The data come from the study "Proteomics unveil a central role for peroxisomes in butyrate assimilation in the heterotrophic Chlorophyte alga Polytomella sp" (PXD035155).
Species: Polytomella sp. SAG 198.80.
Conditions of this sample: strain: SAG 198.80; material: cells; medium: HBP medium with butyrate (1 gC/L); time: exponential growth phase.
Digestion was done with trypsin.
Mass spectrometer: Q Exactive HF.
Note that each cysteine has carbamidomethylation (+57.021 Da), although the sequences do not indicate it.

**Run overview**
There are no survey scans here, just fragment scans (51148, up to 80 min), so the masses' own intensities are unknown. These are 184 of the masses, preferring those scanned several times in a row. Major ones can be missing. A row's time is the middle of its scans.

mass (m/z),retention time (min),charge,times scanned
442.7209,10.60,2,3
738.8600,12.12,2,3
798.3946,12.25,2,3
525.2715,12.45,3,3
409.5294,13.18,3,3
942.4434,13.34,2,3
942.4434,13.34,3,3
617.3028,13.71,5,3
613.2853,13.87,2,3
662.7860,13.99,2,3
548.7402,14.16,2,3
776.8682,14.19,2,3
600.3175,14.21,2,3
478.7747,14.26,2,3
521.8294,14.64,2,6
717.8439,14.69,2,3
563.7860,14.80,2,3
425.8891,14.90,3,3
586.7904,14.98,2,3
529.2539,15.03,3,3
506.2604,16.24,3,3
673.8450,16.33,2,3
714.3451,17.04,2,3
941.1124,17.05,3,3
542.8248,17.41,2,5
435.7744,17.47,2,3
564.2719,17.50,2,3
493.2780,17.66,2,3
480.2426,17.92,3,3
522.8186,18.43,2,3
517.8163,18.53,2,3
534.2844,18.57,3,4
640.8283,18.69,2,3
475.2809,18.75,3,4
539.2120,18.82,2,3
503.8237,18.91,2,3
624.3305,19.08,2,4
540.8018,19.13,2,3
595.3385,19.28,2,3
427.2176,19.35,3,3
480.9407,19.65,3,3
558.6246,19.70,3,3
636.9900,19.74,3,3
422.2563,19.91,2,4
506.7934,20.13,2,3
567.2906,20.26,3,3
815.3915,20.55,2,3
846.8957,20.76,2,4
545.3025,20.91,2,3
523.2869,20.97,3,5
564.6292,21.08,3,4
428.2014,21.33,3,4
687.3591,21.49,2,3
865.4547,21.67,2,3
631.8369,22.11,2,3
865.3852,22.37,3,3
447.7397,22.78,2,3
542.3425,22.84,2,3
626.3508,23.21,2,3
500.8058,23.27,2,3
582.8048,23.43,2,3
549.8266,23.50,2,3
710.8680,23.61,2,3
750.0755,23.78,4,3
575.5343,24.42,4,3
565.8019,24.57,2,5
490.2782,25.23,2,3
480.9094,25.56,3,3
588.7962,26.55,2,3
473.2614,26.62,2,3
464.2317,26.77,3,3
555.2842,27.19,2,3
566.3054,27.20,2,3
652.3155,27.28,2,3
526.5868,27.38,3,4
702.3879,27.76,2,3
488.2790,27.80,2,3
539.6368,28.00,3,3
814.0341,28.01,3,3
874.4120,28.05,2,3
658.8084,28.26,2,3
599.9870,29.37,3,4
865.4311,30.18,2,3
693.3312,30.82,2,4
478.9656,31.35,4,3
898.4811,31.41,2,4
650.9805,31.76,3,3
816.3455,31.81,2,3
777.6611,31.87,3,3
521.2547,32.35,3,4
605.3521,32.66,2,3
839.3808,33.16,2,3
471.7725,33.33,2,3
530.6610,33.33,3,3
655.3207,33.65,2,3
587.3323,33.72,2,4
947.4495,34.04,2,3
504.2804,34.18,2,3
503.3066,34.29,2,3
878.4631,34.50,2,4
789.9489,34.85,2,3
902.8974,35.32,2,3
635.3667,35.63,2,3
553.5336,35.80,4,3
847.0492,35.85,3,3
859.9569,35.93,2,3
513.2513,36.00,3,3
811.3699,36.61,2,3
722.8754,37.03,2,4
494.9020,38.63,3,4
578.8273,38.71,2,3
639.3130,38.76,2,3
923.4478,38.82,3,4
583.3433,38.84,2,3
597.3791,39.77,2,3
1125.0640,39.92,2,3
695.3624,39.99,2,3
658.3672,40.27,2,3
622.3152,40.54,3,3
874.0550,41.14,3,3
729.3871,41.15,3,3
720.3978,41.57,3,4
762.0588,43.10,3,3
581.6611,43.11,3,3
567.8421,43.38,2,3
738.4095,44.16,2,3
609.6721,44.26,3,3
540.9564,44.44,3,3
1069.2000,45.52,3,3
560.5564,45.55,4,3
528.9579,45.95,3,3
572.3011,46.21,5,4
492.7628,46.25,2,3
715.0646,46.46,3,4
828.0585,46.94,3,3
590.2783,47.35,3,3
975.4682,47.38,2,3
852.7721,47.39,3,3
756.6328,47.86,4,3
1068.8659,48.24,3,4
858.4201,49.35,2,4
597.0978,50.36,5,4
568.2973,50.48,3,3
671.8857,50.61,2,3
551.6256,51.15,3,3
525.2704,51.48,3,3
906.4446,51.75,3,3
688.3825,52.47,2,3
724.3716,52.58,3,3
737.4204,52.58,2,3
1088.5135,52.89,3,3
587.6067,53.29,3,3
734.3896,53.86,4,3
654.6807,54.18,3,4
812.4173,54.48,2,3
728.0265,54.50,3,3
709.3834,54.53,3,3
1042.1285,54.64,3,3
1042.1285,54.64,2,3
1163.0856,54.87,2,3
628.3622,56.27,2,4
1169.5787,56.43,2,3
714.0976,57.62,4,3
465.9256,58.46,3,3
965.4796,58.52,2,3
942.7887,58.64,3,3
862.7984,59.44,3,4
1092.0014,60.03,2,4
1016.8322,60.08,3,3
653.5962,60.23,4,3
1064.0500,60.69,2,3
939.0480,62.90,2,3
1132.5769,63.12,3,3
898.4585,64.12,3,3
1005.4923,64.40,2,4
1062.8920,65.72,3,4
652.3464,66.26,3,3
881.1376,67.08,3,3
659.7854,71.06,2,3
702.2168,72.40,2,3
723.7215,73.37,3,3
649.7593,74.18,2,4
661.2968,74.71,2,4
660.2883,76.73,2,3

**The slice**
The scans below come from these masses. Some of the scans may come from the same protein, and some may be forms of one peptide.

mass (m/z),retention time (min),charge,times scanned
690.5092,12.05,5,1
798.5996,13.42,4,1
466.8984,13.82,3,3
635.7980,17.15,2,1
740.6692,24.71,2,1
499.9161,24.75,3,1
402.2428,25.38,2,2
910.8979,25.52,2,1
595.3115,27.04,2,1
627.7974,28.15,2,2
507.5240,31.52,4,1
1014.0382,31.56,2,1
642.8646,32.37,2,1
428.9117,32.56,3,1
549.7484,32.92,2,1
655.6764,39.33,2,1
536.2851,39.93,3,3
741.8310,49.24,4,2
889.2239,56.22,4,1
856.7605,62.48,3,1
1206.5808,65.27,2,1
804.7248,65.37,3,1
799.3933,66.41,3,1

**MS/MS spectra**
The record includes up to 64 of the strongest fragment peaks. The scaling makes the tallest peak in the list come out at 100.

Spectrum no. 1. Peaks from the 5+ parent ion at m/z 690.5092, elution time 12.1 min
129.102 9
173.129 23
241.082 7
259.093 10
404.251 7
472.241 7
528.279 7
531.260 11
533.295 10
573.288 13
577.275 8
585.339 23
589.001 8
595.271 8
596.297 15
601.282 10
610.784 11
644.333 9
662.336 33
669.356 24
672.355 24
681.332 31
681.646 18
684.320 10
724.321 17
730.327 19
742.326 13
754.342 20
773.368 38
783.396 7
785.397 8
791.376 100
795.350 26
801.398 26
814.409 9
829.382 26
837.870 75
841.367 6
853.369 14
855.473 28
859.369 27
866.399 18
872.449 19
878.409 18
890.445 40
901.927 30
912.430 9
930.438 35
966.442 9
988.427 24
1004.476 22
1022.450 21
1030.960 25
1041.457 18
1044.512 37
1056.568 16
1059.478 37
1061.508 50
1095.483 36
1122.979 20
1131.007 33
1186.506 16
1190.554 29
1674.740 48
Top candidate: TVDKEVEEEEAEEEKPEEEEGNVEEEKEK
Probability correct: 99%
Annotation: y6 (791.376); y14^2 (837.870); y9 (1061.508); y14 (1674.740); y7 (890.445); y6-18 (773.368); b9 (1059.478); y18^2 (1095.483); b8 (930.438); y19^2 (1131.007); y5 (662.336); y15^2 (901.927); y10 (1190.554); b7 (801.398); y17^2 (1030.960); b6 (672.355); a2 (173.129); y8 (1004.476); y17-17^2 (1022.450); y19^3 (754.342); y7-18 (872.449); b9-18 (1041.457); y20-18^2 (1186.506); b5 (573.288); y9^2 (531.260); y4 (533.295); int. EE (259.093); y16^2 (966.442); b8-18 (912.430); y1-18 (129.102); y5-18 (644.333); int. VDKE (472.241); int. EE-18 (241.082); b7-18 (783.396); y3 (404.251)

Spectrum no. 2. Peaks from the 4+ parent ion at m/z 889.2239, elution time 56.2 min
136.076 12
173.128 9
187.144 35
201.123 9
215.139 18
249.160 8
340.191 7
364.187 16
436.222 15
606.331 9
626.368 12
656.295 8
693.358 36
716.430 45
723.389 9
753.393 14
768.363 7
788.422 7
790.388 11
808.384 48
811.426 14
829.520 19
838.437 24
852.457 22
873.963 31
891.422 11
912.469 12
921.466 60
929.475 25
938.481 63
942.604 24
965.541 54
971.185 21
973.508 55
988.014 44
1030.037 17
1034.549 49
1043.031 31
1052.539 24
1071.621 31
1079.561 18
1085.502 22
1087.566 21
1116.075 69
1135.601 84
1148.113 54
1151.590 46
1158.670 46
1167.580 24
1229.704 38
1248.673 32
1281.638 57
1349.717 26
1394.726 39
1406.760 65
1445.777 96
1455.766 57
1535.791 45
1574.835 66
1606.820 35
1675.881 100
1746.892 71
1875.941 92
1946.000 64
Top candidate: TLLDSNPELYIHVIPNKAEGTLTLIDSGIGMTK
Probability correct: 99%
Annotation: y11 (1135.601); y14 (1406.760); y19 (1946.000); y9 (921.466); y27^2 (1455.766); y19^2 (973.508); y22^2 (1148.113); b17-18^2 (965.541); y10 (1034.549); y8 (808.384); y32^3 (1151.590); y15 (1535.791); y7 (693.358); a2 (187.144); y16 (1606.820); y12 (1248.673); y13 (1349.717); b2 (215.139); y20^2 (1030.037); y4 (436.222); int. PELYIH (753.393); immonium Y (136.076); y8-18 (790.388); y6 (606.331)

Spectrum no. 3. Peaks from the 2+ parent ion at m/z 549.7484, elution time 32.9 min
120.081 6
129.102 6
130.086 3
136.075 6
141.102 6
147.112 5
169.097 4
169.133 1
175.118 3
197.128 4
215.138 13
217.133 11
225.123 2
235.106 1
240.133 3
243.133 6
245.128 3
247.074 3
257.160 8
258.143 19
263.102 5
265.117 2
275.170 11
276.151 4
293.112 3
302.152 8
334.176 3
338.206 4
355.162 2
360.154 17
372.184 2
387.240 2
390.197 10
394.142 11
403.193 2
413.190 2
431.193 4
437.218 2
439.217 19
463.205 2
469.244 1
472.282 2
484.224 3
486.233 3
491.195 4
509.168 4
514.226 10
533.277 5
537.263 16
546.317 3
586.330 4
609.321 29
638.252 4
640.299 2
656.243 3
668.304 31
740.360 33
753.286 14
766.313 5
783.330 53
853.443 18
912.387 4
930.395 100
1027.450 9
Top candidate: APFDMFDQK
Probability correct: 99%
Annotation: y7 (930.395); y6 (783.330); y5 (668.304); y2-17 (258.143); int. PFD (360.154); y4 (537.263); int. PFDMFD (753.286); y2 (275.170); int. PF-28 (217.133); int. FDM (394.142); y8^2 (514.226); y3 (390.197); y8 (1027.450); y2-18 (257.160); y1-18 (129.102); a2 (141.102); immonium F (120.081); y1 (147.112); int. FD (263.102); b4 (431.193); b2 (169.097); y7-18 (912.387); int. PFDM (491.195); int. DMFD (509.168); int. PF (245.128); y1-17 (130.086); int. DM (247.074); a4 (403.193); y3-18 (372.184); int. FD-28 (235.106)

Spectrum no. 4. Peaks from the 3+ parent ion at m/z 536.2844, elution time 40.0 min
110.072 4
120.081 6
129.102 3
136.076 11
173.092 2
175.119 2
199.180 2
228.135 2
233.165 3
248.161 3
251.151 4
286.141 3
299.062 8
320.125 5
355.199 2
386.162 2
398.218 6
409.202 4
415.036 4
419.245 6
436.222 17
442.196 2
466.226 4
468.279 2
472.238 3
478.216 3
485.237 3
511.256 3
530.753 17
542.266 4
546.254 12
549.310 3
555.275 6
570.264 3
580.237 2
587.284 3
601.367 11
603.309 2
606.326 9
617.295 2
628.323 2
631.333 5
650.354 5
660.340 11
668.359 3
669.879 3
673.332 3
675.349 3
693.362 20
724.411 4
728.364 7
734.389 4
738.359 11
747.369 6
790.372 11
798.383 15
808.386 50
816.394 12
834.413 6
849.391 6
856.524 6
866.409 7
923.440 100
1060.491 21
Compared with scan 2, the neutral mass is about 1947.04 Da lighter. Shared peaks include scan 2's y4, y6, y7 and y8.
Top candidate: AEGTLTLIDSGIGMTK
Probability correct: 90%
Annotation: y8 (808.386); y7 (693.362); y4 (436.222); y8-18 (790.372); y6 (606.326); b6-18 (555.275); y5 (549.310); y7-18 (675.349); y2 (248.161); b5 (472.238); b7-18 (668.359); y1-18 (129.102); a2 (173.092); int. GIG (228.135)

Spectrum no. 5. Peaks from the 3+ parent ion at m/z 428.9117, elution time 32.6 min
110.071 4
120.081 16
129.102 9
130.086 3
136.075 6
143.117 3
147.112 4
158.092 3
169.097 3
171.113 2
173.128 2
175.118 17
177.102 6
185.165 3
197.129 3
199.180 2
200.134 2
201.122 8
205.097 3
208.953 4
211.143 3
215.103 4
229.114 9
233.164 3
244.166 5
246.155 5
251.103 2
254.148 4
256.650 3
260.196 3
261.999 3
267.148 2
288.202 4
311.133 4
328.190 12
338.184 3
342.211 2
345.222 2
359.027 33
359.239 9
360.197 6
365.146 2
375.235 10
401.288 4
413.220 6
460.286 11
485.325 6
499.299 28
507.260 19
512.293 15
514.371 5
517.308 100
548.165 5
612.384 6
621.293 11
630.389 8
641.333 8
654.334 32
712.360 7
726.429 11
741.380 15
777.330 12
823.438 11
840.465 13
Top candidate: VDLVNNLGTIAR
Probability correct: 99%
Annotation: y5 (517.308); y5-18 (499.299); y1 (175.118); y8-18 (840.465); y7-18 (726.429); y4 (460.286); y3 (359.239); y6 (630.389); y6-18 (612.384); y2 (246.155); b2 (215.103); int. LG-28 (143.117); y1-17 (158.092); int. LG (171.113); y3-17 (342.211)

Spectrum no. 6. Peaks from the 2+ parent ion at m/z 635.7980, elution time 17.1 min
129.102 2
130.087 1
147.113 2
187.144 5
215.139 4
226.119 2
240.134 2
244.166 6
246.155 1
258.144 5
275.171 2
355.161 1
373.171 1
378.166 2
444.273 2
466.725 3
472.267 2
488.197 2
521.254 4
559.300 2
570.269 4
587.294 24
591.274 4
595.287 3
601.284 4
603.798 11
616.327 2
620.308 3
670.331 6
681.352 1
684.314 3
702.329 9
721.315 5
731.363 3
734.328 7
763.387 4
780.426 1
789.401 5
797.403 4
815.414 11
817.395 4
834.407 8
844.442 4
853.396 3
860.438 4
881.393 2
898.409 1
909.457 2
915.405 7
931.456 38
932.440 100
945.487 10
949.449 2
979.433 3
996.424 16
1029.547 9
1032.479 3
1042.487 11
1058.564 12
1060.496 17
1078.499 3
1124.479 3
Top candidate: RAPFDM(+15.99)FDQK
Probability correct: 99%
Annotation: b5 (587.294); b8 (996.424); precursor-64^2 (603.798); b6 (734.328); b6-64 (670.331); y2-17 (258.144); b7-64 (817.395); b5-17 (570.269); b9 (1124.479); y5-64 (620.308); y1-18 (129.102); b7 (881.393); b4 (472.267); a4 (444.273); a5 (559.300); y2 (275.171); y1 (147.113); y3-17 (373.171); y1-17 (130.087)

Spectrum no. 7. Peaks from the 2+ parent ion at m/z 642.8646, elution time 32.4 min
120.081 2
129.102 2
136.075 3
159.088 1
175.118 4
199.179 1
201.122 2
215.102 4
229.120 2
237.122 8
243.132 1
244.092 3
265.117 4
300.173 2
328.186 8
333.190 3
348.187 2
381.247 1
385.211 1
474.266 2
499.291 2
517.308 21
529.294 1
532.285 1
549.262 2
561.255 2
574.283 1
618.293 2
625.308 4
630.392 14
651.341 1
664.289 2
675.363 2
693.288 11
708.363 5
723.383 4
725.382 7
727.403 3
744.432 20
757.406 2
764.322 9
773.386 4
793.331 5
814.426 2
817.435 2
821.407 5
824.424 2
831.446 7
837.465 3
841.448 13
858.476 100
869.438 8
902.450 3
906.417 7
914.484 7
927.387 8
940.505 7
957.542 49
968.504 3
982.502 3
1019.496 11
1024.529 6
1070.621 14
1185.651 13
The same neutral mass as scan 5, in a different charge state and at about the same time. The peaks in common include scan 5's b2, y1, y5 and y6.
Top candidate: VDLVNNLGTIAR
Probability correct: 99%
Annotation: y8 (858.476); y9 (957.542); y5 (517.308); y7 (744.432); y10 (1070.621); y6 (630.392); y11 (1185.651); y8-17 (841.448); b3 (328.186); b2 (215.102); y1 (175.118); y7-17 (727.403); y5-18 (499.291)

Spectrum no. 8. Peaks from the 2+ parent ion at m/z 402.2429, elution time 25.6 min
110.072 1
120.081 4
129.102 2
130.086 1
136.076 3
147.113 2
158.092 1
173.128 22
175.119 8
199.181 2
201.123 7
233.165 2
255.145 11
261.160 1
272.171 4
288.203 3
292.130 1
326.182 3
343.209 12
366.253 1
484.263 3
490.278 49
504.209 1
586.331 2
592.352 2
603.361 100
Top candidate: SILFAPR
Probability correct: 90%
Annotation: y5 (603.361); y4 (490.278); a2 (173.128); y3 (343.209); y2-17 (255.145); y1 (175.119); b2 (201.123); y2 (272.171); immonium F (120.081); y3-17 (326.182); int. LF-28 (233.165); y5-17 (586.331); int. LF (261.160); y1-17 (158.092)

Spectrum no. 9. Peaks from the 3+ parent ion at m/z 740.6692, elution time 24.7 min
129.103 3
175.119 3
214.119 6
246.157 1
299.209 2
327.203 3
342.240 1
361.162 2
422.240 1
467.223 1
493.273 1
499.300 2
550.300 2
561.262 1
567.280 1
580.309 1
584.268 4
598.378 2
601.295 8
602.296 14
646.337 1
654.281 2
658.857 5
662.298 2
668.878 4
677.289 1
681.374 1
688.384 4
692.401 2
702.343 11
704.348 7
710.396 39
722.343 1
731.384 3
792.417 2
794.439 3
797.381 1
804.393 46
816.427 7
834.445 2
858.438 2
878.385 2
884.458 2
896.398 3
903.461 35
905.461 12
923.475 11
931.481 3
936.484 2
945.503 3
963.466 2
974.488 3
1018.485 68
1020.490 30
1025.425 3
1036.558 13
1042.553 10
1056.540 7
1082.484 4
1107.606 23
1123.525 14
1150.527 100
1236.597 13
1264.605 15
Top candidate: KCLEMFSEIADNKDDYNK
Probability correct: 60%
Annotation: y9 (1082.484); y1-18 (129.103); b8 (1025.425); b7 (896.398); b7-18 (878.385); b5 (662.298); y5 (654.281); b9-17^2 (561.262)
Likely also present: KLLTDDEIGAFQK (2+), giving y3 (422.240); y4 (493.273); y5 (550.300); y7 (792.417); y10 (1123.525)

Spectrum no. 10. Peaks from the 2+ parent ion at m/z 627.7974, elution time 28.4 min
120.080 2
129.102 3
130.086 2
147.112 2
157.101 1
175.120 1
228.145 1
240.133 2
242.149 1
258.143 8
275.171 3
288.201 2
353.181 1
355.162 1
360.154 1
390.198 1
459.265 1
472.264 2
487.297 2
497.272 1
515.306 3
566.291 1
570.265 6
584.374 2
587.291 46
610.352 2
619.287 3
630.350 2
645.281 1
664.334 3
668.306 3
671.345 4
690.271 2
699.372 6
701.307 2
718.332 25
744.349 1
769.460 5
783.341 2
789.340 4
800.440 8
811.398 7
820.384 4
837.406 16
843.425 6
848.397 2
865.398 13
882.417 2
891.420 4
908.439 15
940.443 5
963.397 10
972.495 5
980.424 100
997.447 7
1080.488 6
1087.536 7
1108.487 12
Compared with scan 6, the neutral mass is about 16.00 Da lighter. The peaks in common include scan 6's b4, b5, y1 and y2. Moved by the same mass: scan 6's b6 to 718.332, b7 to 865.398, b8 to 980.424, b9 to 1108.487.
Top candidate: RAPFDMFDQK
Probability correct: 99%
Annotation: b8 (980.424); b5 (587.291); b6 (718.332); a7 (837.406); b7 (865.398); b9 (1108.487); b8-17 (963.397); y2-17 (258.143); b5-17 (570.265); y9-18 (1080.488); y5 (668.306); y1-18 (129.102); precursor-17^2 (619.287); y2 (275.171); b6-17 (701.307); immonium F (120.080); b4 (472.264); y1 (147.112); y1-17 (130.086); int. PFD (360.154); y3 (390.198); b2 (228.145)

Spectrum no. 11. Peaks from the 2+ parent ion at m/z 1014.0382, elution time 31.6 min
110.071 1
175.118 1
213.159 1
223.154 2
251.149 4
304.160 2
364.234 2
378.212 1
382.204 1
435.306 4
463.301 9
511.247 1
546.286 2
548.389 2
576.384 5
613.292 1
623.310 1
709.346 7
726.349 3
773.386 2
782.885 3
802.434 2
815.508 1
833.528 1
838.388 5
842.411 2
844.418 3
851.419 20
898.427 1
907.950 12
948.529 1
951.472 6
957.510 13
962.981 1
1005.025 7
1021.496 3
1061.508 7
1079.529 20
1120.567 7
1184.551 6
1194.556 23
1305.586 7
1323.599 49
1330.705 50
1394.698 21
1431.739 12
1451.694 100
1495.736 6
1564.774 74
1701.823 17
Top candidate: IVLHLKEDQLEYLEER
Probability correct: 99%
Annotation: y11 (1451.694); y12 (1564.774); y10 (1323.599); y9 (1194.556); y8 (1079.529); y13^2 (851.419); y13 (1701.823); b4 (463.301); precursor-18^2 (1005.025); y5 (709.346); y10-18 (1305.586); y7 (951.472); b5 (576.384); y6 (838.388); a4 (435.306); int. LH (251.149); y11^2 (726.349); y12^2 (782.885); a5 (548.389); y2 (304.160); int. LHL (364.234); y13-18^2 (842.411); y4 (546.286); int. LH-28 (223.154); b2 (213.159); b7-18 (815.508); immonium H (110.071); y1 (175.118)

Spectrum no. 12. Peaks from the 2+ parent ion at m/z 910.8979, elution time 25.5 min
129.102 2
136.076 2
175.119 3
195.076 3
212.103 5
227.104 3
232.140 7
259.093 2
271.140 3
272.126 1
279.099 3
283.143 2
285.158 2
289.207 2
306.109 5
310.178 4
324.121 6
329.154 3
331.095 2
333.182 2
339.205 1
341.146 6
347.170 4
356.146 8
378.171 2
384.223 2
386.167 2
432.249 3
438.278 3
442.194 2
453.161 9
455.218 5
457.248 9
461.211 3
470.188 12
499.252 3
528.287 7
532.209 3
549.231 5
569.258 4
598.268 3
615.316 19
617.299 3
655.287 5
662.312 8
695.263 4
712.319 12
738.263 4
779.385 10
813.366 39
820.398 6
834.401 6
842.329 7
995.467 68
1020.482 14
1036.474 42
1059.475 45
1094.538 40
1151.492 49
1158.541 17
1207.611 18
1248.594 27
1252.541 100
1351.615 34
Top candidate: NPEEVTN(+0.98)EEYSAFYK
Probability correct: 99%
Annotation: y10 (1252.541); y9 (1151.492); y8 (1036.474); y11 (1351.615); y5 (615.316); b4 (470.188); y3 (457.248); b4-17 (453.161); int. PEE (356.146); y4 (528.287); b3 (341.146); b3-17 (324.121); b2 (212.103); int. PEEV (455.218); y2 (310.178); b5 (569.258); b2-17 (195.076); int. PE (227.104); immonium Y (136.076); a4 (442.194); int. EE (259.093); y1-18 (129.102)

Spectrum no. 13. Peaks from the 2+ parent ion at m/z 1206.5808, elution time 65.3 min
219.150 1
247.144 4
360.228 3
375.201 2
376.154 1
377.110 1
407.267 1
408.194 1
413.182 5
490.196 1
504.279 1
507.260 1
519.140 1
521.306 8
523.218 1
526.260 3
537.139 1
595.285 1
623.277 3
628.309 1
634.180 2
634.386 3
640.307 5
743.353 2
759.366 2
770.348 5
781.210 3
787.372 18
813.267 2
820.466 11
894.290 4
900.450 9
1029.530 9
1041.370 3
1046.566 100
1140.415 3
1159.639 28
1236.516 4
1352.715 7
Top candidate: VFIM(+15.99)DNCEDIIPEWLNFIK
Probability correct: 99%
Annotation: y8 (1046.566); y9 (1159.639); int. PEWLNF (787.372); y6 (820.466); y8-17 (1029.530); y4 (521.306); int. PEWLN (640.307); int. PEW (413.182); b2 (247.144); y5 (634.386); b9 (1140.415); b3 (360.228); int. IPEW (526.260); int. LNF (375.201); int. IM(+15.99)DN (490.196); y4-17 (504.279); a2 (219.150); y3 (407.267); int. FIM(+15.99) (408.194); int. FIM(+15.99)D (523.218); int. M(+15.99)DNC (537.139); int. IM(+15.99)D (376.154); int. M(+15.99)DN (377.110); b4 (507.260)

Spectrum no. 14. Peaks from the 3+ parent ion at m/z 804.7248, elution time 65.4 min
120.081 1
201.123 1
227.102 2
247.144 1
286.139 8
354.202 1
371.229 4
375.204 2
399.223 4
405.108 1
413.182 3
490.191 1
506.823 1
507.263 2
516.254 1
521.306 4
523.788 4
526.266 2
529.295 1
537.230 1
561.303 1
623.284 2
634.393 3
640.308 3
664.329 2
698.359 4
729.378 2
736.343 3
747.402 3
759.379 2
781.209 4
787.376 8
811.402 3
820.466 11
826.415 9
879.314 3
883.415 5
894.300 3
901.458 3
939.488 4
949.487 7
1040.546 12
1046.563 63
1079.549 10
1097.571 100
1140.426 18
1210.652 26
Same neutral mass as scan 13, at another charge and at about the same time. Shared peaks include that scan's b2, b4, b9, y4, y5, y6 and y8.
Top candidate: VFIM(+15.99)DNCEDIIPEWLNFIK
Probability correct: 90%
Annotation: y8 (1046.563); b9 (1140.426); y6 (820.466); int. PEWLNF (787.376); y8^2 (523.788); y4 (521.306); int. PEW (413.182); b6 (736.343); y5 (634.393); int. PEWLN (640.308); b4 (507.263); int. IPEW (526.266); int. LNF (375.204); immonium F (120.081); int. CED (405.108); b2 (247.144)
Likely also present: LGDLIGTLQQFFTR (2+), giving b3 (286.139); b4 (399.223); y5 (698.359); y6 (826.415); y8 (1040.546); y9 (1097.571); y10 (1210.652)

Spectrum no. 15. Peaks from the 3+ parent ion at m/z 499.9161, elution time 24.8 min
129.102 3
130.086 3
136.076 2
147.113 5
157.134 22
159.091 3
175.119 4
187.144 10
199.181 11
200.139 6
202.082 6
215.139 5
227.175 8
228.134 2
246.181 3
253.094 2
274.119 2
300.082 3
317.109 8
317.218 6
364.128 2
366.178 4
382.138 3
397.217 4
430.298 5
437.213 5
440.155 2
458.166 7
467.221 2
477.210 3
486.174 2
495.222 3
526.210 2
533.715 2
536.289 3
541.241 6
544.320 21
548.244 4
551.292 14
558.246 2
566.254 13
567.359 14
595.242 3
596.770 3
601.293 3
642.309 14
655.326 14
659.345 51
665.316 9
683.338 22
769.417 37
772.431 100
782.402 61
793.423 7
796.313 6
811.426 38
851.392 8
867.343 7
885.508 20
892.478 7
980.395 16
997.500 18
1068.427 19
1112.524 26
Top candidate: AISNDWEDHLAVK
Probability correct: 99%
Annotation: y7 (811.426); y9 (1112.524); a2 (157.134); b9 (1068.427); y8 (997.500); y5 (567.359); int. SND (317.109); y7-18 (793.423); y3 (317.218); int. DHLA (437.213); y4 (430.298); y1 (147.113); int. DHL (366.178); y7-18^2 (397.217); immonium W (159.091); y1-18 (129.102); y1-17 (130.086); y2 (246.181); b9-17^2 (526.210)

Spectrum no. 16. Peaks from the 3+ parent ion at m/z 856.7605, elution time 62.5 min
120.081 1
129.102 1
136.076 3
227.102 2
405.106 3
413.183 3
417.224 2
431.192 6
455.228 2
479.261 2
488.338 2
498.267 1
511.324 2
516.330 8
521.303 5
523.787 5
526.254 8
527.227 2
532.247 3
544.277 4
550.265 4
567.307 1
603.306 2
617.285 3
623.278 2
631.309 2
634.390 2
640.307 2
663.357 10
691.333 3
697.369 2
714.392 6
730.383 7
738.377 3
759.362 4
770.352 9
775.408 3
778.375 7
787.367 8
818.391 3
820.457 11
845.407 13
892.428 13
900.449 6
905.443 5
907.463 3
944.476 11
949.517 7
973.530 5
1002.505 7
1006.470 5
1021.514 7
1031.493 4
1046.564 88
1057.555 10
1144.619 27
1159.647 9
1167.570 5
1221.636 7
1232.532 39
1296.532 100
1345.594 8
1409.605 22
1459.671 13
Relative to scan 14, the neutral mass is about 156.11 Da heavier. The peaks in common include that scan's y4, y5, y6, y8 and y8^2. Shifted by that mass: that scan's b4 to 663.357 (b5 here), b9 to 1296.532 (b10 here).
Top candidate: RVFIM(+15.99)DNCEDIIPEWLNFIK
Probability correct: 99%
Annotation: b10 (1296.532); y8 (1046.564); b10-64 (1232.532); b11 (1409.605); b7 (892.428); y6 (820.457); b5 (663.357); y9 (1159.647); b4 (516.330); y7 (949.517); b6-64 (714.392); y8^2 (523.787); y4 (521.303); int. PEW (413.183); int. CED (405.106); int. PEWLN (640.307); y5 (634.390); int. PE (227.102); b2-17^2 (120.081); y1-18 (129.102)

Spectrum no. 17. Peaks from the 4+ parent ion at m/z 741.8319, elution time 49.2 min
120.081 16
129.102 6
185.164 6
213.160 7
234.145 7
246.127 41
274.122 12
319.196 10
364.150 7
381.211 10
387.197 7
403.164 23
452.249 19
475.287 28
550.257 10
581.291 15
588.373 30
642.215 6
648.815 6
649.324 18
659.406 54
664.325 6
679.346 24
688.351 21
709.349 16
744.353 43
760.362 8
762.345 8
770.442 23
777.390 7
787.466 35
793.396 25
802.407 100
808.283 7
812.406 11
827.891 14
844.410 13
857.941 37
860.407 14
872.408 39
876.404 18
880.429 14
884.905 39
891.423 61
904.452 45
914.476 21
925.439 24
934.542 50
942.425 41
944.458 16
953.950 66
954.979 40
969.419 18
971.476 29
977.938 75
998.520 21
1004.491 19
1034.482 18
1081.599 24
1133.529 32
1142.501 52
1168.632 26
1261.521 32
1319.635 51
Top candidate: CLEMFSEIADNKDDYNKFYEAFSK
Probability correct: 99%
Annotation: y16^2 (977.938); y7 (891.423); y6 (744.353); a2 (246.127); y15^2 (942.425); y14^2 (884.905); b3 (403.164); y4 (452.249); y16-17^2 (969.419); y14-17^2 (876.404); y17^2 (1034.482); immonium F (120.081); y5 (581.291); y13^2 (827.891); b2 (274.122); y3 (381.211); y2 (234.145); int. FSE (364.150); y10^2 (648.815); y1-18 (129.102)

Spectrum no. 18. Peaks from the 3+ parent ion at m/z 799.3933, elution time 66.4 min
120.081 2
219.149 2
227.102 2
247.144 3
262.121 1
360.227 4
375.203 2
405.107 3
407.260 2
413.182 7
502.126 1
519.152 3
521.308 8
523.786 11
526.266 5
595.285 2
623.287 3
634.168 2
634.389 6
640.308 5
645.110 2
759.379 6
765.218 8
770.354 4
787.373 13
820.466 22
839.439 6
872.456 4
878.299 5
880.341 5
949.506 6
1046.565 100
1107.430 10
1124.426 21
Compared with scan 13, this peptide measures about 15.99 Da lighter. Shared peaks include that scan's b2, b3, y3, y4, y5, y6 and y8. Moved by the same mass: scan 13's b9 to 1124.426.
Top candidate: VFIMDNCEDIIPEWLNFIK
Probability correct: 99%
Annotation: y8 (1046.565); y6 (820.466); b9 (1124.426); int. PEWLNF (787.373); y8^2 (523.786); b9-17 (1107.430); y4 (521.308); int. PEW (413.182); y7 (949.506); y5 (634.389); int. IPEW (526.266); int. PEWLN (640.308); b3 (360.227); int. DNCE (519.152); b2 (247.144); int. CED (405.107); int. PE (227.102); a2 (219.149); y3 (407.260); int. LNF (375.203); immonium F (120.081)

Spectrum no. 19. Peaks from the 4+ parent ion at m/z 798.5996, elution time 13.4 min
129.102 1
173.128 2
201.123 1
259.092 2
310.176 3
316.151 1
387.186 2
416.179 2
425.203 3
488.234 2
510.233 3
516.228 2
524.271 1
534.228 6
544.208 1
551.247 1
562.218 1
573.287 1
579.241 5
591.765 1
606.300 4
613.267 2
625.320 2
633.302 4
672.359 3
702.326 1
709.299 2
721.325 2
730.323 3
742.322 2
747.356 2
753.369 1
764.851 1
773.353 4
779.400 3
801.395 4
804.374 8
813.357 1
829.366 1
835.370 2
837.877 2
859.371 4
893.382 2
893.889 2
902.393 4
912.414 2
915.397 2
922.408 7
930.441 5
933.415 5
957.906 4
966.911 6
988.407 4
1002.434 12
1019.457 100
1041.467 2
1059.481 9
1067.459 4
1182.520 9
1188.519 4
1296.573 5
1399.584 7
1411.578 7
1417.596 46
Compared with scan 1, this peptide measures about 257.14 Da lighter. Shared peaks include scan 1's b5, b6, b7, b8 and b9. Shifted by that mass, divided by the ion's charge: scan 1's y7 to 633.302 (y5 here), y9 to 804.374 (y7 here), y10 to 933.415 (y8 here), y14 to 1417.596 (y12 here), y14^2 to 709.299 (y12^2 here).
Top candidate: TVDKEVEEEEAEEEKPEEEEGNVEEEK
Probability correct: 99%
Annotation: y12 (1417.596); y17^2 (1002.434); b9 (1059.481); y7 (804.374); y12-18 (1399.584); y16^2 (966.911); b8 (930.441); y8 (933.415); b10 (1188.519); y15^2 (902.393); b7 (801.395); y5 (633.302); y13^2 (773.353); y16-18^2 (957.906); y6-17 (730.323); b6 (672.359); y15-17^2 (893.889); a2 (173.128); y12^2 (709.299); b9-18 (1041.467); y6 (747.356); y15-18^2 (893.382); y8-18 (915.397); y4-18 (516.228); y3-18 (387.186); y14^2 (837.877); int. EE (259.092); y14-17^2 (829.366); b2 (201.123); b5 (573.287); b3 (316.151); y1-18 (129.102)
Likely also present: SVDNYPSNDCLGTR (2+), giving b4 (416.179); b5 (579.241); y5 (606.300); y6 (721.325); y7 (835.370); y8 (922.408); y9 (1019.457); y10 (1182.520)

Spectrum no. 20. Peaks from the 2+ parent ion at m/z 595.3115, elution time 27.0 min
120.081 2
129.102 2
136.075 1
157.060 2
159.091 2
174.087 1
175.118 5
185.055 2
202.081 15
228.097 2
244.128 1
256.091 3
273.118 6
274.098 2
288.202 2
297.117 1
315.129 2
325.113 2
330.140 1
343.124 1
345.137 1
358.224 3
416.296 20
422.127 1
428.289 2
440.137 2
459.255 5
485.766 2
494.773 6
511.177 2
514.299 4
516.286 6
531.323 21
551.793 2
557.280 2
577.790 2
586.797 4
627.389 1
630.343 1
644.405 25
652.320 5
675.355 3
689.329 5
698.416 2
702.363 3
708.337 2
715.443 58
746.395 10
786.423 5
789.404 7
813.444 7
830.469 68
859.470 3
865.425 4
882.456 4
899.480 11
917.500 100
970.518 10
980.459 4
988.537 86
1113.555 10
Top candidate: SNASDAIDKIR
Probability correct: 80%
Alternatives: SNASDALDKIR [20%]
I/L variants: identical fragment masses.
Annotation for the leading candidate: y8 (917.500); y9 (988.537); y7 (830.469); y6 (715.443); y5 (644.405); y4 (531.323); y3 (416.296); b2 (202.081); y7-17 (813.444); y9^2 (494.773); b3 (273.118); y8^2 (459.255); y1 (175.118); precursor-17^2 (586.797); y4-17 (514.299); y6^2 (358.224); b3-17 (256.091); y2 (288.202); y6-17 (698.416); b2-17 (185.055); y10^2 (551.793); y9-18^2 (485.766); b4-17 (343.124); a2 (174.087); int. ASDA (345.137); int. DK (244.128)

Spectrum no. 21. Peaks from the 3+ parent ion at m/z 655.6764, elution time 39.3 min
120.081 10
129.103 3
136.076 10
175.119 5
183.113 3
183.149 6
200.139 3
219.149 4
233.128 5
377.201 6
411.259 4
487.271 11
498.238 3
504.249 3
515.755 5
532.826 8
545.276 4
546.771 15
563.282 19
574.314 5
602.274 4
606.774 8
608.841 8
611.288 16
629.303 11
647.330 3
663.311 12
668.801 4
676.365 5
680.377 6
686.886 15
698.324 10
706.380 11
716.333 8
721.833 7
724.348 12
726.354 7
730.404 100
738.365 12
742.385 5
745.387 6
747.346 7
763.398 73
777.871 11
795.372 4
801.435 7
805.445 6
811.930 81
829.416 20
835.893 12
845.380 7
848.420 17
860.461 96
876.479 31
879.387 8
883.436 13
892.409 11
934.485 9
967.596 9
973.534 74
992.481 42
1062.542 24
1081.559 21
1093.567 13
Top candidate: KHSEFISYPISLWTEK
Probability correct: 99%
Annotation: y8 (973.534); y6 (763.398); b8 (992.481); y7 (876.479); b7 (829.416); y4 (563.282); b5-18 (611.288); b5 (629.303); y8^2 (487.271); immonium F (120.081); immonium Y (136.076); y3 (377.201); y6-18 (745.387); b6 (742.385); y5 (676.365); b9^2 (545.276); int. PISL (411.259); y1-18 (129.103)

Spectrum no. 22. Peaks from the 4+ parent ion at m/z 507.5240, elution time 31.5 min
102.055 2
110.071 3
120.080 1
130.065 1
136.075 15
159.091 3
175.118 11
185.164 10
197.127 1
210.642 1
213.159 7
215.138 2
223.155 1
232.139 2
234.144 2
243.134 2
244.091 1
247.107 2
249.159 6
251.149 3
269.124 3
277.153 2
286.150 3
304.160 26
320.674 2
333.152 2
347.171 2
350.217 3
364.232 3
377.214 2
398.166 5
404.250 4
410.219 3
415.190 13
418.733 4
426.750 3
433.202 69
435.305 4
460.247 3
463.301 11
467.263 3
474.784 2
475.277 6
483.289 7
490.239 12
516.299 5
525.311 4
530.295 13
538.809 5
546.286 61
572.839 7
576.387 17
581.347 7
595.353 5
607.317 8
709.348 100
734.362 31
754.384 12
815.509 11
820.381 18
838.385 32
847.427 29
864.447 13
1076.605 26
The same neutral mass as scan 11, at another charge and at about the same time. Recurring here: that scan's b2, b4, b5, y1, y2, y4, y5 and y6.
Top candidate: IVLHLKEDQLEYLEER
Probability correct: 99%
Annotation: y5 (709.348); y3 (433.202); y4 (546.286); y6 (838.385); y2 (304.160); b9 (1076.605); y6-18 (820.381); b5 (576.387); immonium Y (136.075); y3-18 (415.190); b9-17^2 (530.295); b7-18 (815.509); b4 (463.301); y1 (175.118); a2 (185.164); b2 (213.159); int. YL-28 (249.159); b10^2 (595.353); b9^2 (538.809); a4 (435.305); int. LHL (364.232); int. LH (251.149); y2-18 (286.150); immonium H (110.071); int. VLH (350.217); immonium E (102.055); int. LE (243.134); int. YL (277.153); int. LE-28 (215.138); int. DQ (244.091); int. LH-28 (223.155)

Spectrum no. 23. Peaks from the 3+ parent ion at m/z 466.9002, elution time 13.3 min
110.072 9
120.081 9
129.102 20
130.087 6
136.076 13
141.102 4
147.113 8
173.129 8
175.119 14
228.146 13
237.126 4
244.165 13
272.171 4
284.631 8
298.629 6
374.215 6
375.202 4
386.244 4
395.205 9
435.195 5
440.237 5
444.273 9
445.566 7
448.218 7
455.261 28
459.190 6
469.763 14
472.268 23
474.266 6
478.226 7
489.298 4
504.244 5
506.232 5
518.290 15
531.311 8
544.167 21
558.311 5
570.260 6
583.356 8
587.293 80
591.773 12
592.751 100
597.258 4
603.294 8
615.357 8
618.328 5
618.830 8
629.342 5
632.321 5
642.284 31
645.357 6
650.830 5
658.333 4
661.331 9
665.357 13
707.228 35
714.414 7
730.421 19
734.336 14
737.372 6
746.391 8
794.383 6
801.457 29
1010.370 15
Against scan 6, the neutral mass is about 128.10 Da heavier. Recurring here: that scan's b4, b5, b6 and y1.
Top candidate: RAPFDM(+15.99)FDQKK
Probability correct: 99%
Annotation: b5 (587.293); b4 (472.268); y1-18 (129.102); y4 (518.290); b6 (734.336); b2 (228.146); y5 (665.357); a4 (444.273); immonium F (120.081); y1 (147.113); precursor-64^3 (445.566); y6-18 (794.383); y1-17 (130.087); b5-17 (570.260); y3-17 (386.244)

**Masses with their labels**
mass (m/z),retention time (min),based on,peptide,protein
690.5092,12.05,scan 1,TVDKEVEEEEAEEEKPEEEEGNVEEEKEK,Histidine kinase/HSP90-like ATPase domain-containing protein (A0A7S0YC02)
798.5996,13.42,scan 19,TVDKEVEEEEAEEEKPEEEEGNVEEEK,Histidine kinase/HSP90-like ATPase domain-containing protein (A0A7S0YC02)
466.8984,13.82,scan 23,RAPFDM(+15.99)FDQKK,Histidine kinase/HSP90-like ATPase domain-containing protein (A0A7S0YC02)
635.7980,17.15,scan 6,RAPFDM(+15.99)FDQK,Histidine kinase/HSP90-like ATPase domain-containing protein (A0A7S0YC02)
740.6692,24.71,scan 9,KCLEMFSEIADNKDDYNK (uncertain),"Histidine kinase/HSP90-like ATPase domain-containing protein (A0A7S0YC02), if the peptide is right"
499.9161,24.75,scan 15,AISNDWEDHLAVK,Histidine kinase/HSP90-like ATPase domain-containing protein (A0A7S0YC02)
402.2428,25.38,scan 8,SILFAPR,Histidine kinase/HSP90-like ATPase domain-containing protein (A0A7S0YC02)
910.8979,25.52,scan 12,NPEEVTN(+0.98)EEYSAFYK,Histidine kinase/HSP90-like ATPase domain-containing protein (A0A7S0YC02)
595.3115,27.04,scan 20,SNASDAIDKIR (I or L uncertain),Histidine kinase/HSP90-like ATPase domain-containing protein (A0A7S0YC02)
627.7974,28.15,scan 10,RAPFDMFDQK,Histidine kinase/HSP90-like ATPase domain-containing protein (A0A7S0YC02)
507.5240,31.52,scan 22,IVLHLKEDQLEYLEER,Histidine kinase/HSP90-like ATPase domain-containing protein (A0A7S0YC02)
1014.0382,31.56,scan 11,IVLHLKEDQLEYLEER,Histidine kinase/HSP90-like ATPase domain-containing protein (A0A7S0YC02)
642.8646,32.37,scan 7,VDLVNNLGTIAR,Histidine kinase/HSP90-like ATPase domain-containing protein (A0A7S0YC02)
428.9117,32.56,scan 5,VDLVNNLGTIAR,Histidine kinase/HSP90-like ATPase domain-containing protein (A0A7S0YC02)
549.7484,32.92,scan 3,APFDMFDQK,Histidine kinase/HSP90-like ATPase domain-containing protein (A0A7S0YC02)
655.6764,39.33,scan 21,KHSEFISYPISLWTEK,Histidine kinase/HSP90-like ATPase domain-containing protein (A0A7S0YC02)
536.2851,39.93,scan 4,AEGTLTLIDSGIGMTK,Histidine kinase/HSP90-like ATPase domain-containing protein (A0A7S0YC02)
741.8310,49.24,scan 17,CLEMFSEIADNKDDYNKFYEAFSK,Histidine kinase/HSP90-like ATPase domain-containing protein (A0A7S0YC02)
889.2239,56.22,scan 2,TLLDSNPELYIHVIPNKAEGTLTLIDSGIGMTK,Histidine kinase/HSP90-like ATPase domain-containing protein (A0A7S0YC02)
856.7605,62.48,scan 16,RVFIM(+15.99)DNCEDIIPEWLNFIK,Histidine kinase/HSP90-like ATPase domain-containing protein (A0A7S0YC02)
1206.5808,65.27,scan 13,VFIM(+15.99)DNCEDIIPEWLNFIK,Histidine kinase/HSP90-like ATPase domain-containing protein (A0A7S0YC02)
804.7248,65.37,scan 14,VFIM(+15.99)DNCEDIIPEWLNFIK,Histidine kinase/HSP90-like ATPase domain-containing protein (A0A7S0YC02)
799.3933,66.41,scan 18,VFIMDNCEDIIPEWLNFIK,Histidine kinase/HSP90-like ATPase domain-containing protein (A0A7S0YC02)

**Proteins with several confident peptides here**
- Scans 1, 2, 3, 4, 5, 6, 7, 8, 10, 11, 12, 13, 14, 15, 16, 17, 18, 19, 20, 21, 22 and 23: 17 peptides of Histidine kinase/HSP90-like ATPase domain-containing protein (PPAR00522_LOCUS4329, A0A7S0YC02, Polytomella parva). These scans cover residues 37-47, 55-99, 174-189, 197-241, 269-296, 308-325, 336-355 and 389-412 of its 699 residues. Scan 9 may belong here too.